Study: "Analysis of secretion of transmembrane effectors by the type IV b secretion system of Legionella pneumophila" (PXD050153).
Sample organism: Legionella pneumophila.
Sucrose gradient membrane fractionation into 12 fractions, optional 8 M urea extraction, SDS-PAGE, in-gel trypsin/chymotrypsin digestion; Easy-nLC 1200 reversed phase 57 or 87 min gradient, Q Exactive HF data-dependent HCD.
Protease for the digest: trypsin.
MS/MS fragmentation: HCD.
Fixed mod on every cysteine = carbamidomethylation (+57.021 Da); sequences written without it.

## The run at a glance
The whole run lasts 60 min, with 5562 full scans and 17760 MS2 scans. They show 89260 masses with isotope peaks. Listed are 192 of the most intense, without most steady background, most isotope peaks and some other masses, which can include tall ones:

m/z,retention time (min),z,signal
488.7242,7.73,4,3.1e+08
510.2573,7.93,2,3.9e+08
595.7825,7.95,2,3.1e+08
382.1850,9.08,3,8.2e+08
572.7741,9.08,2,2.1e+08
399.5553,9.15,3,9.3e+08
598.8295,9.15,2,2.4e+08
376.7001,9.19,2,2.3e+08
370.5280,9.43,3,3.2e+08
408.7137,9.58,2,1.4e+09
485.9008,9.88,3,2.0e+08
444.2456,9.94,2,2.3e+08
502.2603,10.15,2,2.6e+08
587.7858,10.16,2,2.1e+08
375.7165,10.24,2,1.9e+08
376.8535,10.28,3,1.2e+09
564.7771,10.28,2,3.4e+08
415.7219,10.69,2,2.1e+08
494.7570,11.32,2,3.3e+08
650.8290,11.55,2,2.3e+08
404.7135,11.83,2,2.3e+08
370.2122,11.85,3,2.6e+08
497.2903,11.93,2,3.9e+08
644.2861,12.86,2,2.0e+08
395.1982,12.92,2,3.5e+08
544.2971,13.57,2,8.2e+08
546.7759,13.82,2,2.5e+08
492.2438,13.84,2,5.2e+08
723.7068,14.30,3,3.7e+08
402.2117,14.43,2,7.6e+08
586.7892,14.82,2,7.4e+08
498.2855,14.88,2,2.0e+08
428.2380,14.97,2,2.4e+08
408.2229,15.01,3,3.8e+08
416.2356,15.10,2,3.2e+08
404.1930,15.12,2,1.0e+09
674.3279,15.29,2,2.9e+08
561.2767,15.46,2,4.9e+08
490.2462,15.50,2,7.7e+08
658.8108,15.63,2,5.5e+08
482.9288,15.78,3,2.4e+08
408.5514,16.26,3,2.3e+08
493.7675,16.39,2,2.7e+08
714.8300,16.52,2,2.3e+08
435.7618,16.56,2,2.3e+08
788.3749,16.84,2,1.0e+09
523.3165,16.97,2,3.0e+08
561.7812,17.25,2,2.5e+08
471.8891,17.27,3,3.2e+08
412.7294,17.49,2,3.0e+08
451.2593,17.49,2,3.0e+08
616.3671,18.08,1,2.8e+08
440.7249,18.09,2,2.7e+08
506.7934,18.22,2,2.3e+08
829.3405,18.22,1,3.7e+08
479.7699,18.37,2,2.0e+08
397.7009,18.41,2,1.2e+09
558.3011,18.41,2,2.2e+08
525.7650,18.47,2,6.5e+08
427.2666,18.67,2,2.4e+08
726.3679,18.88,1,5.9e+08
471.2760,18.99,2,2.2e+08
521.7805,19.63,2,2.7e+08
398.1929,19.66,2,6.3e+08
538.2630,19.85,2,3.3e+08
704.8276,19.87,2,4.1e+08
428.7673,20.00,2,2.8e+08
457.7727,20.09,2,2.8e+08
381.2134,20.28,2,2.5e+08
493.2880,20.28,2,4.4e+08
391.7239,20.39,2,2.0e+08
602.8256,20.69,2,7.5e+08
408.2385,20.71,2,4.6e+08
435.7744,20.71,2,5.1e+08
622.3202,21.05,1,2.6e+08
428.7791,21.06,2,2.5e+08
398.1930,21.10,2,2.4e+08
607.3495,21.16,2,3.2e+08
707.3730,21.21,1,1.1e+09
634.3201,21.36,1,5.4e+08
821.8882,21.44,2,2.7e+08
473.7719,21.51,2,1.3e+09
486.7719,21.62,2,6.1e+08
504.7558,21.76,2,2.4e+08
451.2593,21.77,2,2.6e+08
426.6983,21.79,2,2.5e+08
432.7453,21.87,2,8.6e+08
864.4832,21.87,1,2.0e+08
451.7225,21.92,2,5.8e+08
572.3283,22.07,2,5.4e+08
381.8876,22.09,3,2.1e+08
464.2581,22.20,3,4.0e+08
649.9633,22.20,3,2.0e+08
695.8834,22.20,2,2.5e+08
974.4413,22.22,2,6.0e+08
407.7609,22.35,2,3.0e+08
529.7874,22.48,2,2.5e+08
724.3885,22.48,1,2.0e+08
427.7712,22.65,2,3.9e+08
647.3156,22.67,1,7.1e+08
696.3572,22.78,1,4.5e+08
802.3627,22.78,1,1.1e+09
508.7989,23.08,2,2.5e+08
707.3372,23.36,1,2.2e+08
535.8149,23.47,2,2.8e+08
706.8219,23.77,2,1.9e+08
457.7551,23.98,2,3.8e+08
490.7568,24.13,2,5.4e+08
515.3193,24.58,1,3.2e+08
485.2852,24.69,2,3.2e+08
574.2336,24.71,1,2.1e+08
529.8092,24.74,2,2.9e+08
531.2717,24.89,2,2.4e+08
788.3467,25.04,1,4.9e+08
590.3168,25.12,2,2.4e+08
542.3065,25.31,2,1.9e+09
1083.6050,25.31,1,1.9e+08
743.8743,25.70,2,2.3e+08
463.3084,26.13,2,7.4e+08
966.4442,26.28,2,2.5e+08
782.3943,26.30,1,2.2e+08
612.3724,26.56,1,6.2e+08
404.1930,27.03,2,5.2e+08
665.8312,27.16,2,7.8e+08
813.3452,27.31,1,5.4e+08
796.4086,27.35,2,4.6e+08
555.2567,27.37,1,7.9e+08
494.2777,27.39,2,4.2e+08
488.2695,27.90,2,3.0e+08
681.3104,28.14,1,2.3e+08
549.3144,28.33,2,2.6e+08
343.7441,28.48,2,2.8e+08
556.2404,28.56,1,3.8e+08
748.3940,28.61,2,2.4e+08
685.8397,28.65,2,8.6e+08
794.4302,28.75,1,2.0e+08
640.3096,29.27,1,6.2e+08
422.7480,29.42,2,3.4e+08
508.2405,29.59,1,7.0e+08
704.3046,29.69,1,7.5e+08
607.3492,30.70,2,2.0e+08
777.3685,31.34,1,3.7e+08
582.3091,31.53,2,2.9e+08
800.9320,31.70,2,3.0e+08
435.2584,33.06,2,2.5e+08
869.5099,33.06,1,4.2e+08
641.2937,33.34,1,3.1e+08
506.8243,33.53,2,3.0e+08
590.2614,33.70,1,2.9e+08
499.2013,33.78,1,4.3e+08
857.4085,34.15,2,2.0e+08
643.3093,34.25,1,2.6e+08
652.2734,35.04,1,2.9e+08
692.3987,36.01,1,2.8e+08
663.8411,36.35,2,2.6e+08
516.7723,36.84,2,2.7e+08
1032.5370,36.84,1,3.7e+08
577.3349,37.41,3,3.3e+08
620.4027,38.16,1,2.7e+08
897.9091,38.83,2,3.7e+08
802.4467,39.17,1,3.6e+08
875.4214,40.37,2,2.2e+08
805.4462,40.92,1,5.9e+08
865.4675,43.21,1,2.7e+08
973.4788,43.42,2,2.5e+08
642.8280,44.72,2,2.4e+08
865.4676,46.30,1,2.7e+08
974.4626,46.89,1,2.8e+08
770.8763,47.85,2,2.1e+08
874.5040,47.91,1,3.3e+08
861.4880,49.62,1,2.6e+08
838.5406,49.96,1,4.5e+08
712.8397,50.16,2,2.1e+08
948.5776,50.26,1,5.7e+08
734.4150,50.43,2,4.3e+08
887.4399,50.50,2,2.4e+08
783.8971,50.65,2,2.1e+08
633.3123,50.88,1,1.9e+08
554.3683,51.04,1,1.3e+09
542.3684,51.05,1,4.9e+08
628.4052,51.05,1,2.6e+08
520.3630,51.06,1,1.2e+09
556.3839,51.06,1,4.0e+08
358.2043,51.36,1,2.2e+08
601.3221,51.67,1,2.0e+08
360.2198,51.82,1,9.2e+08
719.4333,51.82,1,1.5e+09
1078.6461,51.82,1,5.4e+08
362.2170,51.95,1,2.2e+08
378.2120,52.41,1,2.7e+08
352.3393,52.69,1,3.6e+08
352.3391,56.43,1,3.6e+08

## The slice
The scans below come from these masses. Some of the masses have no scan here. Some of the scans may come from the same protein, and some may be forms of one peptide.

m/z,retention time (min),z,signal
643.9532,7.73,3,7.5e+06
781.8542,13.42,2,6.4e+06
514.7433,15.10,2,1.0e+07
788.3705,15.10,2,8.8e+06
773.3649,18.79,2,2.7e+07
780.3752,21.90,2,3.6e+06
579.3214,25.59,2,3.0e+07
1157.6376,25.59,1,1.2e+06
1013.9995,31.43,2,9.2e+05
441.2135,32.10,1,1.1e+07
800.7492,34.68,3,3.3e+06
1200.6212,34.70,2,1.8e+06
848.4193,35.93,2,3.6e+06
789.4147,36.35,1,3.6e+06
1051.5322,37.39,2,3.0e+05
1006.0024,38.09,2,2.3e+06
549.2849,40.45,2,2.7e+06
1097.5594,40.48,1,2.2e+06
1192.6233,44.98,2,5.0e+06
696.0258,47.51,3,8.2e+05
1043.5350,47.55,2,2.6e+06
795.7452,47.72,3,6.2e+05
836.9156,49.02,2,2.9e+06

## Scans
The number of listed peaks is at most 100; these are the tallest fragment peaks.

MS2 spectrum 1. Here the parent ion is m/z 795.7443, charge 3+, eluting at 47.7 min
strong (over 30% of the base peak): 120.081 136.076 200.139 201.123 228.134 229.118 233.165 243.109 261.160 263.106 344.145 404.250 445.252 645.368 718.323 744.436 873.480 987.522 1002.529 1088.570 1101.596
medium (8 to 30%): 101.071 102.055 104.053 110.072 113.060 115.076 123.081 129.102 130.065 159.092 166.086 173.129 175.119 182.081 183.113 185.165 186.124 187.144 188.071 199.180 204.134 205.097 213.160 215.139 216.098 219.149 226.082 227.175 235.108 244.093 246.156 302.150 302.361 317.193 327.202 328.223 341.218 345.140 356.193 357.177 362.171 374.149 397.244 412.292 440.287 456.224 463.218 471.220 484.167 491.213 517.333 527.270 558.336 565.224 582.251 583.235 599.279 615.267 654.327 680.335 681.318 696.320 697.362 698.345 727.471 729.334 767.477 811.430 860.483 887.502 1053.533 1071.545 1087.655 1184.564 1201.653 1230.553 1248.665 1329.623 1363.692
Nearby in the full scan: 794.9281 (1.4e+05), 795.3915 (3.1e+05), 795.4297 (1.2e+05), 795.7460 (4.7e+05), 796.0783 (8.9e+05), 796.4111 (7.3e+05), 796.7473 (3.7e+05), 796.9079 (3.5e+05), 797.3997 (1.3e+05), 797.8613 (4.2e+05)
Assignments: y1+ = 175.119, y2+ = 246.156, y3+ = 317.193, y4+ = 445.252, y5+ = 558.336, y6+ = 645.368, y7+ = 744.436, y8+ = 873.480, y9+ = 987.522, y10+ = 1088.570, y11+ = 1201.653, b2+ = 228.134, b3+ = 357.177, b4+ = 471.220, b5+ = 599.279, b6+ = 698.345, b7+ = 811.430, b9+ = 1053.533, b10+ = 1184.564, y10-NH3+ = 1071.545, b5-NH3+ = 582.251, b6-H2O+ = 680.335, b6-NH3+ = 681.318, a2+ = 200.139, int VLN = 327.202, int QVL = 341.218, int TNE = 345.140, int LNQ = 356.193, int NQM = 374.149, imm Q = 101.071, imm E = 102.055, imm M = 104.053
ID: NLQ[Deamidated]NQVLNQMITNEVSIQAAR 50% or NLQN[Deamidated]QVLNQMITNEVSIQAAR 25% or N[Deamidated]LQNQVLNQMITNEVSIQAAR 20%
From: Periplasmic chaperone PpiD (JBJ86_07665, A0AAN5PJ34)

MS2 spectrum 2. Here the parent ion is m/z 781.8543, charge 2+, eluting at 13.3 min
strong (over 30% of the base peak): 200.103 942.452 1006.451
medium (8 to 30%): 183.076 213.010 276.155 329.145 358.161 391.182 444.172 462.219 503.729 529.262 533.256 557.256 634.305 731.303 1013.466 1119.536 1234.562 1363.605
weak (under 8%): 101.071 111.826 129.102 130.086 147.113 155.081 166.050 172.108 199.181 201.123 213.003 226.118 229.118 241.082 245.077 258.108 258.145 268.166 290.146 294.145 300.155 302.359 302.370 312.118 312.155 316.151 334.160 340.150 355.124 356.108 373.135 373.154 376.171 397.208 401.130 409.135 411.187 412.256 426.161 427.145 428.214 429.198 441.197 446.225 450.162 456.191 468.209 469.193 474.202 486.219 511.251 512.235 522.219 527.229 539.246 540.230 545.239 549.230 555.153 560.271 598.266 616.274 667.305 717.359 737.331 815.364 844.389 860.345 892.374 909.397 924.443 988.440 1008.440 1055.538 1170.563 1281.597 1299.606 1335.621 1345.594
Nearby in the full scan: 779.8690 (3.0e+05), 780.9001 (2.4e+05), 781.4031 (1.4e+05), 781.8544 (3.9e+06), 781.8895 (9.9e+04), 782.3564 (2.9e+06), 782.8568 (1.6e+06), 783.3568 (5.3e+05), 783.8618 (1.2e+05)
Assignments: y1+ = 147.113, y2+ = 276.155, y3+ = 391.182, y4+ = 462.219, y5+ = 533.256, y6+ = 634.305, y8+ = 909.397, y9+ = 1006.451, y9++ = 503.729, y10+ = 1119.536, y10++ = 560.271, y11+ = 1234.562, y12+ = 1363.605, b2+ = 200.103, b3+ = 329.145, b4+ = 444.172, b5+ = 557.256, y1-H2O+ = 129.102, y1-NH3+ = 130.086, y2-H2O+ = 258.145, y8-NH3+ = 892.374, y9-CH4SO+ = 942.452, y9-H2O+ = 988.440, y10-CH4SO+ = 1055.538, y11-CH4SO+ = 1170.563, y12-CH4SO+ = 1299.606, y12-H2O+ = 1345.594, y13-H2O++ = 737.331, b2-NH3+ = 183.076, b3-NH3+ = 312.118, b4-H2O+ = 426.161, b4-NH3+ = 427.145, b5-H2O+ = 539.246, b5-NH3+ = 540.230, a2+ = 172.108, a5+ = 529.262, int DL-CO = 201.123, int PQ = 226.118, int DL = 229.118, int Q[Deamidated]D = 245.077, int QQ[Deamidated] = 258.108, int Q[Deamidated]DL = 358.161, int QQ[Deamidated]D = 373.135, int PQM[Oxidation] = 373.154, int PQM[Oxidation]T = 474.202, int QQ[Deamidated]DL = 486.219, int PQM[Oxidation]TA = 545.239, int PQM[Oxidation]TAA = 616.274, imm Q = 101.071
ID: AQQ[Deamidated]DLPQM[Oxidation]TAADEK 99%
From: Periplasmic chaperone PpiD (JBJ86_07665, A0AAN5PJ34)

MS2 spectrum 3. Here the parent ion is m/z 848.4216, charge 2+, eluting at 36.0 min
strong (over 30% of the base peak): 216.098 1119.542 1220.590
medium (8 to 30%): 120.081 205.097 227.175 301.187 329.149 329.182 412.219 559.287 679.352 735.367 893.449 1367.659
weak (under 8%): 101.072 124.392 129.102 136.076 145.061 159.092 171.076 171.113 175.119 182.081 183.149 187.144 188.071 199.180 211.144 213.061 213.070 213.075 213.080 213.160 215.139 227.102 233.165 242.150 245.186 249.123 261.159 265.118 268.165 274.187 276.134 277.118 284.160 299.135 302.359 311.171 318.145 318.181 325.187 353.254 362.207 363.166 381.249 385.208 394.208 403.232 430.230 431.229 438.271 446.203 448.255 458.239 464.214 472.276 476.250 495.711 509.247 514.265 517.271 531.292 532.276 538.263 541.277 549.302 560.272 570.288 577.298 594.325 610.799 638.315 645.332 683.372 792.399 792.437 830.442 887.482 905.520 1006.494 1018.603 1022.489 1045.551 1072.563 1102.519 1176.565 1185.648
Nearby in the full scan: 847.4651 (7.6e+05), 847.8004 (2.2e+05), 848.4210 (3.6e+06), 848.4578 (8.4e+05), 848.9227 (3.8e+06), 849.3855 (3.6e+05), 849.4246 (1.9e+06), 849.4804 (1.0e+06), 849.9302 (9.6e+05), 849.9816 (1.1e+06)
Assignments: y1+ = 175.119, y2+ = 274.187, y3+ = 403.232, y4+ = 517.271, y5+ = 645.332, y6+ = 792.399, y7+ = 893.449, y8+ = 1022.489, y9+ = 1119.542, y9++ = 560.272, y10+ = 1220.590, y10++ = 610.799, y11+ = 1367.659, b2+ = 145.061, b3+ = 216.098, b4+ = 329.182, b5+ = 476.250, b6+ = 577.298, y9-NH3+ = 1102.519, b4-H2O+ = 311.171, b5-H2O+ = 458.239, b6-H2O+ = 559.287, a4+ = 301.187, a5+ = 448.255, a6+ = 549.302, int PE = 227.102, int LF-CO = 233.165, int GAL = 242.150, int FT = 249.123, int LF = 261.159, int FQ = 276.134, int LFT = 362.207, imm Q = 101.072, imm F = 120.081
ID: SGALFTPETFQNEVR 99%
From: Periplasmic chaperone PpiD (JBJ86_07665, A0AAN5PJ34)

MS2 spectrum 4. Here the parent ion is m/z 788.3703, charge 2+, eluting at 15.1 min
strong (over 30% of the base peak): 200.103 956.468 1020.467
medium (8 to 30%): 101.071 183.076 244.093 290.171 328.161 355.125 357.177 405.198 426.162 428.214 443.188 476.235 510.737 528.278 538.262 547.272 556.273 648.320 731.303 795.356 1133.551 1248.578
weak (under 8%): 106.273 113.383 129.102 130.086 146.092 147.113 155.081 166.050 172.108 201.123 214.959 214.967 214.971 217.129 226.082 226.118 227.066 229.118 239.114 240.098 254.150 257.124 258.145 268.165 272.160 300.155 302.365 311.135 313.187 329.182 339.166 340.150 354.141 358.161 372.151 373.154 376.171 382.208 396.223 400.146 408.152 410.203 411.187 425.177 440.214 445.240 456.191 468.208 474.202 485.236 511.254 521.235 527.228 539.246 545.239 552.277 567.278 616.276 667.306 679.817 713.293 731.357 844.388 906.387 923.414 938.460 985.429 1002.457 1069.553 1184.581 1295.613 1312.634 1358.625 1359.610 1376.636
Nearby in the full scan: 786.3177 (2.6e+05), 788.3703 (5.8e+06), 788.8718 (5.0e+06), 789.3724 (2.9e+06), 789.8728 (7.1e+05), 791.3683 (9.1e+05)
Relative to scan 2, the neutral mass is about 13.03 Da heavier. The peaks in common include scan 2's b2+ and y1+. Moved by the same mass: that scan's y12+ to 1376.636.
Assignments: y1+ = 147.113, y2+ = 290.171, y3+ = 405.198, y4+ = 476.235, y5+ = 547.272, y6+ = 648.320, y7+ = 795.356, y8+ = 923.414, y9+ = 1020.467, y9++ = 510.737, y10+ = 1133.551, y10++ = 567.278, y11+ = 1248.578, y12+ = 1376.636, b2+ = 200.103, b3+ = 328.161, b4+ = 443.188, b5+ = 556.273, y1-H2O+ = 129.102, y1-NH3+ = 130.086, y2-H2O+ = 272.160, y7-CH4SO+ = 731.357, y8-NH3+ = 906.387, y9-CH4SO+ = 956.468, y9-H2O+ = 1002.457, y10-CH4SO+ = 1069.553, y11-CH4SO+ = 1184.581, y11-NH3++ = 616.276, y12-CH4SO+ = 1312.634, y12-H2O+ = 1358.625, y12-NH3+ = 1359.610, y12-H2O++ = 679.817, b2-NH3+ = 183.076, b3-NH3+ = 311.135, b4-H2O+ = 425.177, b4-NH3+ = 426.162, b5-H2O+ = 538.262, b5-NH3+ = 539.246, a2+ = 172.108, a5+ = 528.278, int DL-CO = 201.123, int PQ = 226.118, int DL = 229.118, int QD = 244.093, int QQ = 257.124, int QDL = 357.177, int QQD = 372.151, int PQM[Oxidation] = 373.154, int PQM[Oxidation]T = 474.202, int QQDL = 485.236, int PQM[Oxidation]TA = 545.239, imm Q = 101.071
ID: AQQDLPQM[Oxidation]TAADE[Methyl]K 90%
From: Periplasmic chaperone PpiD (JBJ86_07665, A0AAN5PJ34)

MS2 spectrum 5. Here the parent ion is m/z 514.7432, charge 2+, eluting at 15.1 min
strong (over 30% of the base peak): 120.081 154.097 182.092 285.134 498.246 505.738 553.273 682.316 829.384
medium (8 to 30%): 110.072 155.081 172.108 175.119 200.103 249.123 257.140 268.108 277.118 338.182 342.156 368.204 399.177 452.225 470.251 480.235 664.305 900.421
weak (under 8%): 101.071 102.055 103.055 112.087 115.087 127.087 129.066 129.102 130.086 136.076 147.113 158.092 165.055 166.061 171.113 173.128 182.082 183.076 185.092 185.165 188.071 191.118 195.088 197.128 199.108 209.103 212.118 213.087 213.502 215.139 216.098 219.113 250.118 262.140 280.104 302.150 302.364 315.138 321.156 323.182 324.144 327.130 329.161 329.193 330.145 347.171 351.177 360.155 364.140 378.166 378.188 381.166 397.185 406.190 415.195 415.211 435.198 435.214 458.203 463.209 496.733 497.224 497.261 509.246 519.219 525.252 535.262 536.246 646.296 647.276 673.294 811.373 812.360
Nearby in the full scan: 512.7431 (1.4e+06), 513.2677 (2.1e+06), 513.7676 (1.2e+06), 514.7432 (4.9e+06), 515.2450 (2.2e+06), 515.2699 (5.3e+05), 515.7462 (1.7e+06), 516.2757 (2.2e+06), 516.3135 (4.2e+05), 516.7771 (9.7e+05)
Assignments: y1+ = 175.119, y2+ = 338.182, y3+ = 452.225, y4+ = 553.273, y5+ = 682.316, y6+ = 829.384, y6++ = 415.195, y7+ = 900.421, b2+ = 200.103, b3+ = 347.171, y1-NH3+ = 158.092, y2-NH3+ = 321.156, y3-NH3+ = 435.198, y4-H2O+ = 535.262, y4-NH3+ = 536.246, y5-H2O+ = 664.305, y6-H2O+ = 811.373, y6-NH3+ = 812.360, y6-H2O++ = 406.190, b2-H2O+ = 182.092, b2-NH3+ = 183.076, b3-H2O+ = 329.161, b3-NH3+ = 330.145, b4-H2O+ = 458.203, b6-H2O+ = 673.294, a1+ = 101.071, a2+ = 172.108, precursor-H2O++ = 505.738, int AF-CO = 191.118, int TN = 216.098, int AF = 219.113, int FE-CO = 249.123, int FE = 277.118, int FET-H2O = 360.155, int FET = 378.166, imm E = 102.055, imm R-NH3 = 112.087, imm F = 120.081, imm Y = 136.076
ID: QAFETNYR 99%
From: Periplasmic chaperone PpiD (JBJ86_07665, A0AAN5PJ34)

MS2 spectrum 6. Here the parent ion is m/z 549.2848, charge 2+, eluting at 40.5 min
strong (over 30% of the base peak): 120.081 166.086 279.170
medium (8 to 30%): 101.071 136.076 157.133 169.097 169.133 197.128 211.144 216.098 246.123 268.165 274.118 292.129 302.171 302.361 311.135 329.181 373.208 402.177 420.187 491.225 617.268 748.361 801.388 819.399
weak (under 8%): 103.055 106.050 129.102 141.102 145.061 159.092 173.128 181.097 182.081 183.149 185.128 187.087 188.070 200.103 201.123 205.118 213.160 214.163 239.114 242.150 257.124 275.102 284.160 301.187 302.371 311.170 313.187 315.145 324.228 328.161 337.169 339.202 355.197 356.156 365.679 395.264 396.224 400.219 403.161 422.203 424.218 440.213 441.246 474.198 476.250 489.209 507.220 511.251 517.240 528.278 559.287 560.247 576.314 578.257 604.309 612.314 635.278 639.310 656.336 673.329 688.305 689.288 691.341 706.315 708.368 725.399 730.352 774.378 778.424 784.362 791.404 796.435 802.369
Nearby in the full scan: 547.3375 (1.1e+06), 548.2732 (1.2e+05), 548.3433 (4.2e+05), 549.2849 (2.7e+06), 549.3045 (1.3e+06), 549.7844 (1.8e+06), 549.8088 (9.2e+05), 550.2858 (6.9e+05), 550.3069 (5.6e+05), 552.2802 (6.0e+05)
Assignments: y1+ = 166.086, y2+ = 279.170, b2+ = 292.129, b3+ = 420.187, b4+ = 491.225, b5+ = 604.309, b6+ = 691.341, b7+ = 748.361, b8+ = 819.399, y5-H2O+ = 476.250, b2-H2O+ = 274.118, b2-NH3+ = 275.102, b3-H2O+ = 402.177, b3-NH3+ = 403.161, b4-NH3+ = 474.198, b6-H2O+ = 673.329, b7-H2O+ = 730.352, b8-H2O+ = 801.388, b8-NH3+ = 802.369, a5+ = 576.314, a8+ = 791.404, int SG = 145.061, int AL-CO = 157.133, int LS-CO = 173.128, int AL = 185.128, int QA = 200.103, int LS = 201.123, int SGA = 216.098, int GAL = 242.150, int QQ = 257.124, int QAL = 313.187, int QQA = 328.161, int ALSG = 329.181, int QALS = 400.219, int QQAL = 441.246, imm Q = 101.071, imm F = 120.081, imm Y = 136.076
ID: YQQALSGALF 99%
From: Periplasmic chaperone PpiD (JBJ86_07665, A0AAN5PJ34)

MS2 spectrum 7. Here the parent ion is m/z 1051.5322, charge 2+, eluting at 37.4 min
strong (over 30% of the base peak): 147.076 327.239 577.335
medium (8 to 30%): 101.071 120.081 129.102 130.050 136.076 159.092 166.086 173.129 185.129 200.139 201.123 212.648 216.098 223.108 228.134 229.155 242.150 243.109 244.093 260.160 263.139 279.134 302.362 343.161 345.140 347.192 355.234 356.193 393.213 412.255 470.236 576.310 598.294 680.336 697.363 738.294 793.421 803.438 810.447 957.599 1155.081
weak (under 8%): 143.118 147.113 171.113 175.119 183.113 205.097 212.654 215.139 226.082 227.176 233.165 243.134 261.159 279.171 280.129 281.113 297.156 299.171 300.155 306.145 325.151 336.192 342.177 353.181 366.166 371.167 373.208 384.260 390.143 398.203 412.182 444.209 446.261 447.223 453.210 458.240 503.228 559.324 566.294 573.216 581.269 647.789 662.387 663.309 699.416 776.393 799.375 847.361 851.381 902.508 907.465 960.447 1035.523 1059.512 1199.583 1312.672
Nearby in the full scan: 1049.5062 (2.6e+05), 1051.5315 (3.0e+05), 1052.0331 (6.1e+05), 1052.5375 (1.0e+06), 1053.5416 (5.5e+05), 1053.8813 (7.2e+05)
Assignments: y1+ = 147.076, y2+ = 260.160, y3+ = 347.192, y4+ = 446.261, b2+ = 228.134, b3+ = 356.193, b4+ = 470.236, b5+ = 598.294, b6+ = 697.363, b7+ = 810.447, b10+ = 1199.583, b11+ = 1312.672, y1-NH3+ = 130.050, y2-H2O+ = 242.150, y2-NH3+ = 243.134, b4-NH3+ = 453.210, b5-NH3+ = 581.269, b6-NH3+ = 680.336, b7-NH3+ = 793.421, b8-NH3+ = 907.465, b9-NH3+ = 1035.523, a2+ = 200.139, int NEV-H2O = 325.151, int NQV = 342.177, int NEV = 343.161, int TNE = 345.140, int QNQ = 371.167, int NQM[Oxidation] = 390.143, int TNEV = 444.209, int LNQM[Oxidation] = 503.228, imm Q = 101.071
ID: NLQNQVLNQM[Oxidation]ITNEVSIQ 99%
From: Periplasmic chaperone PpiD (JBJ86_07665, A0AAN5PJ34)

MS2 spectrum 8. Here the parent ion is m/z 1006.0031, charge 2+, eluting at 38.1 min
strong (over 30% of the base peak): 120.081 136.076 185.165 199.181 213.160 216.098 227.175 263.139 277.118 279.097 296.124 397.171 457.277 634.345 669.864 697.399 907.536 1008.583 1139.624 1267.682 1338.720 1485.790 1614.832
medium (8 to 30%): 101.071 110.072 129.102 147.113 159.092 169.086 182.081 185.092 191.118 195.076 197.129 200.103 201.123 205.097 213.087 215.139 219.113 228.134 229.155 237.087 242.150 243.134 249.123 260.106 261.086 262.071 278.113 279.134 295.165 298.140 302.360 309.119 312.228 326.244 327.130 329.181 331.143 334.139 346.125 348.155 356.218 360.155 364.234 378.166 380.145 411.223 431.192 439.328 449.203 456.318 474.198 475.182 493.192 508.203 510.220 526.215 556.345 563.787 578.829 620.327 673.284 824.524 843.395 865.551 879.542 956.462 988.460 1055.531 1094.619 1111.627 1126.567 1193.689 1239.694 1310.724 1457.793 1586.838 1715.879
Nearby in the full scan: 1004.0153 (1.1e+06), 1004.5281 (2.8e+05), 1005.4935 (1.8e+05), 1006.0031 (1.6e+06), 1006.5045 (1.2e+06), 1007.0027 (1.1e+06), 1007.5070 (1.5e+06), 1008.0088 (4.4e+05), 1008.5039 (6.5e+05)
Assignments: y1+ = 182.081, y2+ = 296.124, y3+ = 397.171, y4+ = 526.215, y5+ = 673.284, y16++ = 956.462, b2+ = 213.160, b3+ = 312.228, b6+ = 697.399, b8+ = 907.536, b9+ = 1008.583, b10+ = 1139.624, b11+ = 1267.682, b11++ = 634.345, b12+ = 1338.720, b12++ = 669.864, b13+ = 1485.790, b14+ = 1614.832, b15+ = 1715.879, y2-H2O+ = 278.113, y2-NH3+ = 279.097, y3-NH3+ = 380.145, y4-H2O+ = 508.203, a2+ = 185.165, a8+ = 879.542, a10+ = 1111.627, a11+ = 1239.694, a12+ = 1310.724, a13+ = 1457.793, a14+ = 1586.838, int AF-CO = 191.118, int IT-H2O = 197.129, int QA = 200.103, int IT = 215.139, int TN = 216.098, int AF = 219.113, int FE-CO = 249.123, int MQ = 260.106, int FE = 277.118, int MQA = 331.143, int AFE = 348.155, int FET-H2O = 360.155, int FET = 378.166, int AFET = 449.203, imm Q = 101.071, imm F = 120.081, imm Y = 136.076
ID: VIVNDRPITMQAFETNY 99%
From: Periplasmic chaperone PpiD (JBJ86_07665, A0AAN5PJ34)

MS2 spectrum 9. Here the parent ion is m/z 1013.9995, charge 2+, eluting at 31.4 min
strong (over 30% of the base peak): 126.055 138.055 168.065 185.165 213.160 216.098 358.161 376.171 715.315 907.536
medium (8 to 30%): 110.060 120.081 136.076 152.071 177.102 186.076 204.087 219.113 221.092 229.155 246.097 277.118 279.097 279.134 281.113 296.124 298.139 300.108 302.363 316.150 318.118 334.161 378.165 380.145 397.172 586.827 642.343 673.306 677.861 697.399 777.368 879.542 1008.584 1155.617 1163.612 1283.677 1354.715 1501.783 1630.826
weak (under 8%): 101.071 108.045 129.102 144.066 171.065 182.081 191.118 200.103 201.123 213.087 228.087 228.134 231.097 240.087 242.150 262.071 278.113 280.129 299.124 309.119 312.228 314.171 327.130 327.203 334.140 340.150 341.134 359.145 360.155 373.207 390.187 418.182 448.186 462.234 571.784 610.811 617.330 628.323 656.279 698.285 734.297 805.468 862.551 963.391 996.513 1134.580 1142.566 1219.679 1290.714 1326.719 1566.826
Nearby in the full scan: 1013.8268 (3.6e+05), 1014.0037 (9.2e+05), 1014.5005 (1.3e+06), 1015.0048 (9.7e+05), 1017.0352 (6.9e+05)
Against scan 8, this peptide measures about 15.99 Da heavier. The peaks in common include scan 8's b2+, b3+, b6+, b8+, b9+, y1+, y2+ and y3+. Moved by the same mass, divided by the ion's charge: that scan's b10+ to 1155.617, b11+ to 1283.677, b11++ to 642.343, b12+ to 1354.715, b12++ to 677.861.
Assignments: y1+ = 182.081, y2+ = 296.124, y3+ = 397.172, b2+ = 213.160, b3+ = 312.228, b6+ = 697.399, b8+ = 907.536, b9+ = 1008.584, b10+ = 1155.617, b11+ = 1283.677, b11++ = 642.343, b12+ = 1354.715, b12++ = 677.861, b13+ = 1501.783, b14+ = 1630.826, y2-H2O+ = 278.113, y2-NH3+ = 279.097, y3-NH3+ = 380.145, b11-CH4SO+ = 1219.679, b12-CH4SO+ = 1290.714, b14-CH4SO+ = 1566.826, a2+ = 185.165, a8+ = 879.542, a12+ = 1326.719, int IVN = 327.203, int FET-H2O = 360.155, int FET = 378.165, int TM[Oxidation]QA = 448.186, imm Q = 101.071, imm F = 120.081, imm Y = 136.076
ID: VIVNDRPITM[Oxidation]QAFETNY 99%
From: Periplasmic chaperone PpiD (JBJ86_07665, A0AAN5PJ34)

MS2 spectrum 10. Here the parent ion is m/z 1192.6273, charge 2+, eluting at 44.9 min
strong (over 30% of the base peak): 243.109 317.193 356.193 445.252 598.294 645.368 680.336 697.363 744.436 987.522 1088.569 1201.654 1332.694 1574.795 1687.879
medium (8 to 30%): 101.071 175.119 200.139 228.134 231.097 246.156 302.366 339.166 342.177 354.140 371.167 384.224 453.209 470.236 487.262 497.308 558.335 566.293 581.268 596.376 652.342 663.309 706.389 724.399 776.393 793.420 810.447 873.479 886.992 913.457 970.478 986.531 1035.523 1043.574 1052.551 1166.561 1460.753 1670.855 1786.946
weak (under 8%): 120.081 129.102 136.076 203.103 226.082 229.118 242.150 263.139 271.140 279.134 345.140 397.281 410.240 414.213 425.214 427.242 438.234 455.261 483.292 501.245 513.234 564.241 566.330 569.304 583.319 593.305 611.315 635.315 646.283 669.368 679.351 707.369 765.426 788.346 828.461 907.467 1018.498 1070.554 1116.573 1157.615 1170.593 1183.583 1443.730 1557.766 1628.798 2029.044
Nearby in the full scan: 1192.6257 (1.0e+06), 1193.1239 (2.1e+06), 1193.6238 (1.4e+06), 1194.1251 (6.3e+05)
Relative to scan 7, this peptide measures about 282.19 Da heavier. Recurring here: that scan's b2+, b3+, b4+, b5+, b6+ and b7+.
Assignments: y1+ = 175.119, y2+ = 246.156, y3+ = 317.193, y4+ = 445.252, y5+ = 558.335, y6+ = 645.368, y7+ = 744.436, y8+ = 873.479, y9+ = 987.522, y10+ = 1088.569, y11+ = 1201.654, y12+ = 1332.694, y13+ = 1460.753, y14+ = 1574.795, y15+ = 1687.879, y16+ = 1786.946, y18+ = 2029.044, b2+ = 228.134, b3+ = 356.193, b4+ = 470.236, b5+ = 598.294, b6+ = 697.363, b7+ = 810.447, b9+ = 1052.551, b10+ = 1183.583, y4-H2O+ = 427.242, y10-H2O+ = 1070.554, y13-NH3+ = 1443.730, y14-NH3+ = 1557.766, y15-NH3+ = 1670.855, b3-NH3+ = 339.166, b4-NH3+ = 453.209, b5-NH3+ = 581.268, b6-H2O+ = 679.351, b6-NH3+ = 680.336, b7-NH3+ = 793.420, b8-NH3+ = 907.467, b9-NH3+ = 1035.523, b10-NH3+ = 1166.561, a2+ = 200.139, a6+ = 669.368, int EV = 229.118, int LQ = 242.150, int QN = 243.109, int QAA = 271.140, int NQV = 342.177, int TNE = 345.140, int QNQ = 371.167, int IQAA = 384.224, int NQVL = 455.261, imm Q = 101.071
ID: NLQNQVLNQMITNEVSIQAAR 99%
From: Periplasmic chaperone PpiD (JBJ86_07665, A0AAN5PJ34)

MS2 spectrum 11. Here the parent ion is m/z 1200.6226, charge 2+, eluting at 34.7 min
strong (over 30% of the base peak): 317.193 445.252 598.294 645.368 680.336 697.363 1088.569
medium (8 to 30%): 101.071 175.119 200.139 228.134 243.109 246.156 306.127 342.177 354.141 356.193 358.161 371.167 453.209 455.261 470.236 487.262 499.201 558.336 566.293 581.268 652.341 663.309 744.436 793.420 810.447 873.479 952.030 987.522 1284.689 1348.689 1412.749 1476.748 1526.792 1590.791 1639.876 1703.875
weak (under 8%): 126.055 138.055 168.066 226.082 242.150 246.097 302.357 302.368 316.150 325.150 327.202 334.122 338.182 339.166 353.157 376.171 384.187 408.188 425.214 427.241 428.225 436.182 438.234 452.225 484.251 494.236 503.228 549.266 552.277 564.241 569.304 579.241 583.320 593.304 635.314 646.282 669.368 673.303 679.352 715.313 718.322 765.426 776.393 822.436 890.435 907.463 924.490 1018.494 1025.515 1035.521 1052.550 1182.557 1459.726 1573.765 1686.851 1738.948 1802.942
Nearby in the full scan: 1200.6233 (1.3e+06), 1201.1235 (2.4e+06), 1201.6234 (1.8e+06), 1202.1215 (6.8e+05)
Compared with scan 10, this peptide measures about 15.99 Da heavier. The peaks in common include scan 10's y3+, y4+, y5+, y6+, y7+, y8+, y9+ and y10+. Moved by the same mass: scan 10's y12+ to 1348.689, y13+ to 1476.748, y14+ to 1590.791, y15+ to 1703.875, y16+ to 1802.942.
Assignments: y1+ = 175.119, y2+ = 246.156, y3+ = 317.193, y4+ = 445.252, y5+ = 558.336, y6+ = 645.368, y7+ = 744.436, y8+ = 873.479, y9+ = 987.522, y10+ = 1088.569, y12+ = 1348.689, y13+ = 1476.748, y14+ = 1590.791, y15+ = 1703.875, y16+ = 1802.942, b2+ = 228.134, b3+ = 356.193, b4+ = 470.236, b5+ = 598.294, b6+ = 697.363, b7+ = 810.447, b8+ = 924.490, b9+ = 1052.550, y4-H2O+ = 427.241, y4-NH3+ = 428.225, y12-CH4SO+ = 1284.689, y13-CH4SO+ = 1412.749, y13-NH3+ = 1459.726, y14-CH4SO+ = 1526.792, y14-NH3+ = 1573.765, y15-CH4SO+ = 1639.876, y15-NH3+ = 1686.851, y16-CH4SO+ = 1738.948, b3-H2O+ = 338.182, b3-NH3+ = 339.166, b4-H2O+ = 452.225, b4-NH3+ = 453.209, b5-NH3+ = 581.268, b6-H2O+ = 679.352, b6-NH3+ = 680.336, b7-NH3+ = 793.420, b8-NH3+ = 907.463, b9-NH3+ = 1035.521, b10-NH3+ = 1182.557, a2+ = 200.139, a6+ = 669.368, int LQ = 242.150, int QN = 243.109, int EVS = 316.150, int VLN = 327.202, int NQV = 342.177, int QNQ = 371.167, int NQVL = 455.261, int LQNQ = 484.251, int LNQM[Oxidation] = 503.228, imm Q = 101.071
ID: NLQNQVLNQM[Oxidation]ITNEVSIQAAR 99%
From: Periplasmic chaperone PpiD (JBJ86_07665, A0AAN5PJ34)

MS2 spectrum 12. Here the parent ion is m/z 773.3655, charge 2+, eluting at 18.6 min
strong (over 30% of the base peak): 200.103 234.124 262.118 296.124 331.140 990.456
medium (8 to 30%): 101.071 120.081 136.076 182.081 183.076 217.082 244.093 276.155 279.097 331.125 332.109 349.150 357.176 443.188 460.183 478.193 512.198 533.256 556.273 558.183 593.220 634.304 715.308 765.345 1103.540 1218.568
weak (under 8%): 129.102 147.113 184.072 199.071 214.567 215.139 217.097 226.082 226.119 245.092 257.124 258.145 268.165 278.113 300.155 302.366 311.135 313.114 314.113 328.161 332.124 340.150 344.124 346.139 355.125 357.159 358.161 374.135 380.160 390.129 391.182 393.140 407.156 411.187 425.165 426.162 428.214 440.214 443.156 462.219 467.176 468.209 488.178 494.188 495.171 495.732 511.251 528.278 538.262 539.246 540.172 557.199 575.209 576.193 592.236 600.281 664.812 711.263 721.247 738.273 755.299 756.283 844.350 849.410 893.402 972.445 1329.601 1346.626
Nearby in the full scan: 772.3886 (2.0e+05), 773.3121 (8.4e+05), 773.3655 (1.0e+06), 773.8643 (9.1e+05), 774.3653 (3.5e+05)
Against scan 2, this peptide measures about 16.98 Da lighter. Recurring here: that scan's b2+, y1+, y2+, y3+, y4+, y5+ and y6+. Moved by the same mass: scan 2's y12+ to 1346.626.
Assignments: y1+ = 147.113, y2+ = 276.155, y3+ = 391.182, y4+ = 462.219, y5+ = 533.256, y6+ = 634.304, y7+ = 765.345, y8+ = 893.402, y9+ = 990.456, y9++ = 495.732, y10+ = 1103.540, y11+ = 1218.568, y12+ = 1346.626, b2+ = 200.103, b3+ = 328.161, b4+ = 443.188, b5+ = 556.273, y1-H2O+ = 129.102, y2-H2O+ = 258.145, y9-H2O+ = 972.445, y12-NH3+ = 1329.601, y12-H2O++ = 664.812, b2-NH3+ = 183.076, b3-NH3+ = 311.135, b4-NH3+ = 426.162, b5-H2O+ = 538.262, b5-NH3+ = 539.246, a5+ = 528.278, int PQM = 357.159, int QDL = 357.176, int PQMTAA = 600.281, imm Q = 101.071
ID: AQQDLPQMTAADEK 99%
From: Periplasmic chaperone PpiD (JBJ86_07665, A0AAN5PJ34)

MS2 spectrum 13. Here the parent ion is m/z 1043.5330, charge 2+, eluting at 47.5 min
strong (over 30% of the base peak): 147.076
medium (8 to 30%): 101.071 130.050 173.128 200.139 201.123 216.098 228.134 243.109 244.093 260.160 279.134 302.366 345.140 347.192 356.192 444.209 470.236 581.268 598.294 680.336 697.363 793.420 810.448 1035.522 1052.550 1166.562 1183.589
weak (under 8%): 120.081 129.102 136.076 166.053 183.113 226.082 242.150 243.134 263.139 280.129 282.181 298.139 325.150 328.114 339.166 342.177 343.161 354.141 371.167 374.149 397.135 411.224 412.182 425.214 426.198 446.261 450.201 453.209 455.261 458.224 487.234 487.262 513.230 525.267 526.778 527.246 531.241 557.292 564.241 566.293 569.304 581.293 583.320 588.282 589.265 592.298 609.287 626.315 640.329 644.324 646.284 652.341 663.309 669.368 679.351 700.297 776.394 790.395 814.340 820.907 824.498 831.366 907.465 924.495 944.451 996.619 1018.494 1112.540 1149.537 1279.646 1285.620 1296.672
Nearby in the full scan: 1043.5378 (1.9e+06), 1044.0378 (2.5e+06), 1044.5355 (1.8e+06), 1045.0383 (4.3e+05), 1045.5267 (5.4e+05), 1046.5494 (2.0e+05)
Compared with scan 7, the neutral mass is about 16.00 Da lighter. Shared peaks include that scan's b4+, b5+, b6+, b7+, y1+, y2+, y3+ and y4+. Moved by the same mass: that scan's b10+ to 1183.589, b11+ to 1296.672.
Assignments: y1+ = 147.076, y2+ = 260.160, y3+ = 347.192, y4+ = 446.261, y7+ = 790.395, b2+ = 228.134, b3+ = 356.192, b4+ = 470.236, b5+ = 598.294, b6+ = 697.363, b7+ = 810.448, b8+ = 924.495, b9+ = 1052.550, b10+ = 1183.589, b11+ = 1296.672, y1-NH3+ = 130.050, y2-H2O+ = 242.150, y2-NH3+ = 243.134, y5-H2O+ = 557.292, b3-NH3+ = 339.166, b4-NH3+ = 453.209, b5-NH3+ = 581.268, b6-H2O+ = 679.351, b6-NH3+ = 680.336, b7-NH3+ = 793.420, b8-NH3+ = 907.465, b9-NH3+ = 1035.522, b10-NH3+ = 1166.562, b11-NH3+ = 1279.646, a2+ = 200.139, a6+ = 669.368, int SI-CO = 173.128, int SI-H2O = 183.113, int SI = 201.123, int TN = 216.098, int NE-H2O = 226.082, int QN = 243.109, int NE = 244.093, int NEV-H2O = 325.150, int NQV = 342.177, int NEV = 343.161, int TNE = 345.140, int QNQ = 371.167, int NQM = 374.149, int TNEV = 444.209, int NQVL = 455.261, int ITNE = 458.224, int LNQM = 487.234, imm Q = 101.071
ID: NLQNQVLNQMITNEVSIQ 99%
From: Periplasmic chaperone PpiD (JBJ86_07665, A0AAN5PJ34)

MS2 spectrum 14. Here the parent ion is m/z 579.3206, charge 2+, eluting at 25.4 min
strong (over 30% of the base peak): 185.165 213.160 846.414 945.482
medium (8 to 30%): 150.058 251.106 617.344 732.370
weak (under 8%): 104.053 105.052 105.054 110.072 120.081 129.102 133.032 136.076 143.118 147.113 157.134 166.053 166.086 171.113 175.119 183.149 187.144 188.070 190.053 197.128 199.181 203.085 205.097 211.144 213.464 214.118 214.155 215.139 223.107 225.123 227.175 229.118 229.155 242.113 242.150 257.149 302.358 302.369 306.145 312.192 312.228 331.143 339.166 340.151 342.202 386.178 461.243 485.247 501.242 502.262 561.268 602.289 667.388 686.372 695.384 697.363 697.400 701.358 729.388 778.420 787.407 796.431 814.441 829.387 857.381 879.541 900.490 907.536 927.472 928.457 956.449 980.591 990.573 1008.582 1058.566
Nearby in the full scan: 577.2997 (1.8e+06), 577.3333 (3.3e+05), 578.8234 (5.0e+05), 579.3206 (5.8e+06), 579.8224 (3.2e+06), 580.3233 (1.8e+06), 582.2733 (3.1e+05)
Compared with scan 8, this peptide measures about 853.37 Da lighter. The peaks in common include that scan's b2+, b3+, b6+, b8+ and b9+.
Assignments: y1+ = 150.058, y2+ = 251.106, y4+ = 461.243, y5+ = 617.344, y6+ = 732.370, y7+ = 846.414, y8+ = 945.482, y9+ = 1058.566, b2+ = 213.160, b3+ = 312.228, b6+ = 697.400, b8+ = 907.536, b9+ = 1008.582, y7-NH3+ = 829.387, y8-H2O+ = 927.472, y8-NH3+ = 928.457, b9-H2O+ = 990.573, a2+ = 185.165, a8+ = 879.541, a9+ = 980.591, int PI-CO = 183.149, int IT-CO = 187.144, int IT-H2O = 197.128, int PI = 211.144, int VN = 214.118, int IT = 215.139, int PIT = 312.192, int NDR = 386.178, int VNDR = 485.247, imm M = 104.053
ID: VIVNDRPITM 99%
From: Periplasmic chaperone PpiD (JBJ86_07665, A0AAN5PJ34)

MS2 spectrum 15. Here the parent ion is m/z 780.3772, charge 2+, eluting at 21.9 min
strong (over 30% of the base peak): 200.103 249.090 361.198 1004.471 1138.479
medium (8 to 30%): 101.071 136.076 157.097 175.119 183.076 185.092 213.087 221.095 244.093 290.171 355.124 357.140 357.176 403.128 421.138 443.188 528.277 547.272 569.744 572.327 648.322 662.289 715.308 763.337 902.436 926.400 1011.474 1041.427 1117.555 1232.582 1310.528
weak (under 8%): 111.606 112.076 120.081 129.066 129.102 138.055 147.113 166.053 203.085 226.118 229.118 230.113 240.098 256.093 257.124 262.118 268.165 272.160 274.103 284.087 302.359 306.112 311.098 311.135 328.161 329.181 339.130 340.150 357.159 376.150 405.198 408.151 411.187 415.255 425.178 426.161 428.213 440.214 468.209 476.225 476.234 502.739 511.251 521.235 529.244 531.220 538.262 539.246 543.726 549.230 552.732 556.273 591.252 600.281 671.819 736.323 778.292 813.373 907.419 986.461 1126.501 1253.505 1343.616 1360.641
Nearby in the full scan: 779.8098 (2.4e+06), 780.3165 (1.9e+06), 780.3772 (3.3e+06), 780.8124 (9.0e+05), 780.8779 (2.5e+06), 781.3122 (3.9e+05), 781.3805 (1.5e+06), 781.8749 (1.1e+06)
Against scan 12, this peptide measures about 14.02 Da heavier. Shared peaks include that scan's b2+, b3+, b4+, b5+ and y1+. Moved by the same mass: that scan's y2+ to 290.171, y3+ to 405.198, y4+ to 476.234, y5+ to 547.272, y6+ to 648.322.
Assignments: y1+ = 147.113, y2+ = 290.171, y3+ = 405.198, y4+ = 476.234, y5+ = 547.272, y6+ = 648.322, y8+ = 907.419, y9+ = 1004.471, y9++ = 502.739, y10+ = 1117.555, y11+ = 1232.582, y12+ = 1360.641, b2+ = 200.103, b3+ = 328.161, b4+ = 443.188, b5+ = 556.273, y1-H2O+ = 129.102, y2-H2O+ = 272.160, y9-H2O+ = 986.461, y12-NH3+ = 1343.616, y12-H2O++ = 671.819, b2-NH3+ = 183.076, b3-NH3+ = 311.135, b4-H2O+ = 425.178, b4-NH3+ = 426.161, b5-H2O+ = 538.262, b5-NH3+ = 539.246, a5+ = 528.277, int PQM = 357.159, int QDL = 357.176, int PQMTA = 529.244, int PQMTAA = 600.281, imm Q = 101.071
ID: AQQDLPQMTAADE[Methyl]K 90%
From: Periplasmic chaperone PpiD (JBJ86_07665, A0AAN5PJ34)

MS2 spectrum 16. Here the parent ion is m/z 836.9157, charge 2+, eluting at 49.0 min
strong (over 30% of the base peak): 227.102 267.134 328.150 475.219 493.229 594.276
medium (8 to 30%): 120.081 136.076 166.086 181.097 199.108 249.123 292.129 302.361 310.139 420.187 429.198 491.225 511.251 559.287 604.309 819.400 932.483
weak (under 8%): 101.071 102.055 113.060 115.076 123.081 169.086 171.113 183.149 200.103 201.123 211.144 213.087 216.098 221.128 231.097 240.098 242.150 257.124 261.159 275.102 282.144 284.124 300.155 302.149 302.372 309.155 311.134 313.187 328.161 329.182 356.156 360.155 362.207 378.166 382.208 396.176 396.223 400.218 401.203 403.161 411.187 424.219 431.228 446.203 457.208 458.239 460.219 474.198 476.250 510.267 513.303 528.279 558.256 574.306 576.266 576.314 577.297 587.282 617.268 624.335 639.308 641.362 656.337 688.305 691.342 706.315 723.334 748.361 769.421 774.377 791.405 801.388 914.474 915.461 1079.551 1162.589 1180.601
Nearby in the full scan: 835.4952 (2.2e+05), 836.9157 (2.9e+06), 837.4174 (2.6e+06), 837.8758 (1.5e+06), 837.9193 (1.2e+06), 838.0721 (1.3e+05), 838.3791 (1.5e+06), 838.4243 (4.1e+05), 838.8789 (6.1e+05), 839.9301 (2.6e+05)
Against scan 6, the neutral mass is about 575.26 Da heavier. The peaks in common include scan 6's b2+, b3+, b4+, b5+, b6+, b7+, b8+ and y1+.
Assignments: y1+ = 166.086, y2+ = 267.134, y3+ = 396.176, y4+ = 493.229, y5+ = 594.276, b2+ = 292.129, b3+ = 420.187, b4+ = 491.225, b5+ = 604.309, b6+ = 691.342, b7+ = 748.361, b8+ = 819.400, b9+ = 932.483, b10+ = 1079.551, b11+ = 1180.601, y2-H2O+ = 249.123, y3-H2O+ = 378.166, y4-H2O+ = 475.219, y5-H2O+ = 576.266, y6-H2O+ = 723.334, b2-NH3+ = 275.102, b3-NH3+ = 403.161, b4-NH3+ = 474.198, b5-NH3+ = 587.282, b8-H2O+ = 801.388, b9-H2O+ = 914.474, b9-NH3+ = 915.461, b11-H2O+ = 1162.589, a5+ = 576.314, a8+ = 791.405, int TP-CO = 171.113, int TP-H2O = 181.097, int TP = 199.108, int QA = 200.103, int LS = 201.123, int ET-H2O = 213.087, int SGA = 216.098, int PE = 227.102, int ET = 231.097, int GAL = 242.150, int QQ = 257.124, int LF = 261.159, int TPE-H2O = 310.139, int QAL = 313.187, int TPE = 328.150, int QQA = 328.161, int ALSG = 329.182, int LFT = 362.207, int QALS = 400.218, int TPET = 429.198, imm Q = 101.071, imm E = 102.055, imm F = 120.081, imm Y = 136.076
ID: YQQALSGALFTPETF 99%
From: Periplasmic chaperone PpiD (JBJ86_07665, A0AAN5PJ34)

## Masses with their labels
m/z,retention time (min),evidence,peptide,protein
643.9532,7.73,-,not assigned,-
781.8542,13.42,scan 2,AQQ[Deamidated]DLPQM[Oxidation]TAADEK,Periplasmic chaperone PpiD (A0AAN5PJ34)
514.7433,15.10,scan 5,QAFETNYR,Periplasmic chaperone PpiD (A0AAN5PJ34)
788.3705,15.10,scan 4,AQQDLPQM[Oxidation]TAADE[Methyl]K,Periplasmic chaperone PpiD (A0AAN5PJ34)
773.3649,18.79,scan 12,AQQDLPQMTAADEK,Periplasmic chaperone PpiD (A0AAN5PJ34)
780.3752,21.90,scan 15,AQQDLPQMTAADE[Methyl]K,Periplasmic chaperone PpiD (A0AAN5PJ34)
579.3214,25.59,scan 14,VIVNDRPITM,Periplasmic chaperone PpiD (A0AAN5PJ34)
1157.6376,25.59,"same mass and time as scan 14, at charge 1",VIVNDRPITM,Periplasmic chaperone PpiD (A0AAN5PJ34)
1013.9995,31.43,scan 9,VIVNDRPITM[Oxidation]QAFETNY,Periplasmic chaperone PpiD (A0AAN5PJ34)
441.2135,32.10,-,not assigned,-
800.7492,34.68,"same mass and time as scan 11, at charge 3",NLQNQVLNQM[Oxidation]ITNEVSIQAAR,Periplasmic chaperone PpiD (A0AAN5PJ34)
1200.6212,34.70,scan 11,NLQNQVLNQM[Oxidation]ITNEVSIQAAR,Periplasmic chaperone PpiD (A0AAN5PJ34)
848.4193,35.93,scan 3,SGALFTPETFQNEVR,Periplasmic chaperone PpiD (A0AAN5PJ34)
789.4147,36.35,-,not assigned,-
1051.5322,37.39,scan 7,NLQNQVLNQM[Oxidation]ITNEVSIQ,Periplasmic chaperone PpiD (A0AAN5PJ34)
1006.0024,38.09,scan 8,VIVNDRPITMQAFETNY,Periplasmic chaperone PpiD (A0AAN5PJ34)
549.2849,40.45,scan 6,YQQALSGALF,Periplasmic chaperone PpiD (A0AAN5PJ34)
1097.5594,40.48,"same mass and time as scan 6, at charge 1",YQQALSGALF,Periplasmic chaperone PpiD (A0AAN5PJ34)
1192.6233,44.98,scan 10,NLQNQVLNQMITNEVSIQAAR,Periplasmic chaperone PpiD (A0AAN5PJ34)
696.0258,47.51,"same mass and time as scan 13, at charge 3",NLQNQVLNQMITNEVSIQ,Periplasmic chaperone PpiD (A0AAN5PJ34)
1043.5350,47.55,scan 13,NLQNQVLNQMITNEVSIQ,Periplasmic chaperone PpiD (A0AAN5PJ34)
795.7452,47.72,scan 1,NLQ[Deamidated]NQVLNQMITNEVSIQAAR (site uncertain),Periplasmic chaperone PpiD (A0AAN5PJ34)
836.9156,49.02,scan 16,YQQALSGALFTPETF,Periplasmic chaperone PpiD (A0AAN5PJ34)

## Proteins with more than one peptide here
- Scans 1, 2, 3, 4, 5, 6, 7, 8, 9, 10, 11, 12, 13, 14, 15 and 16: 9 peptides of Periplasmic chaperone PpiD (JBJ86_07665, A0AAN5PJ34). These scans cover residues 44-61, 65-99 and 131-150 of its 624 residues.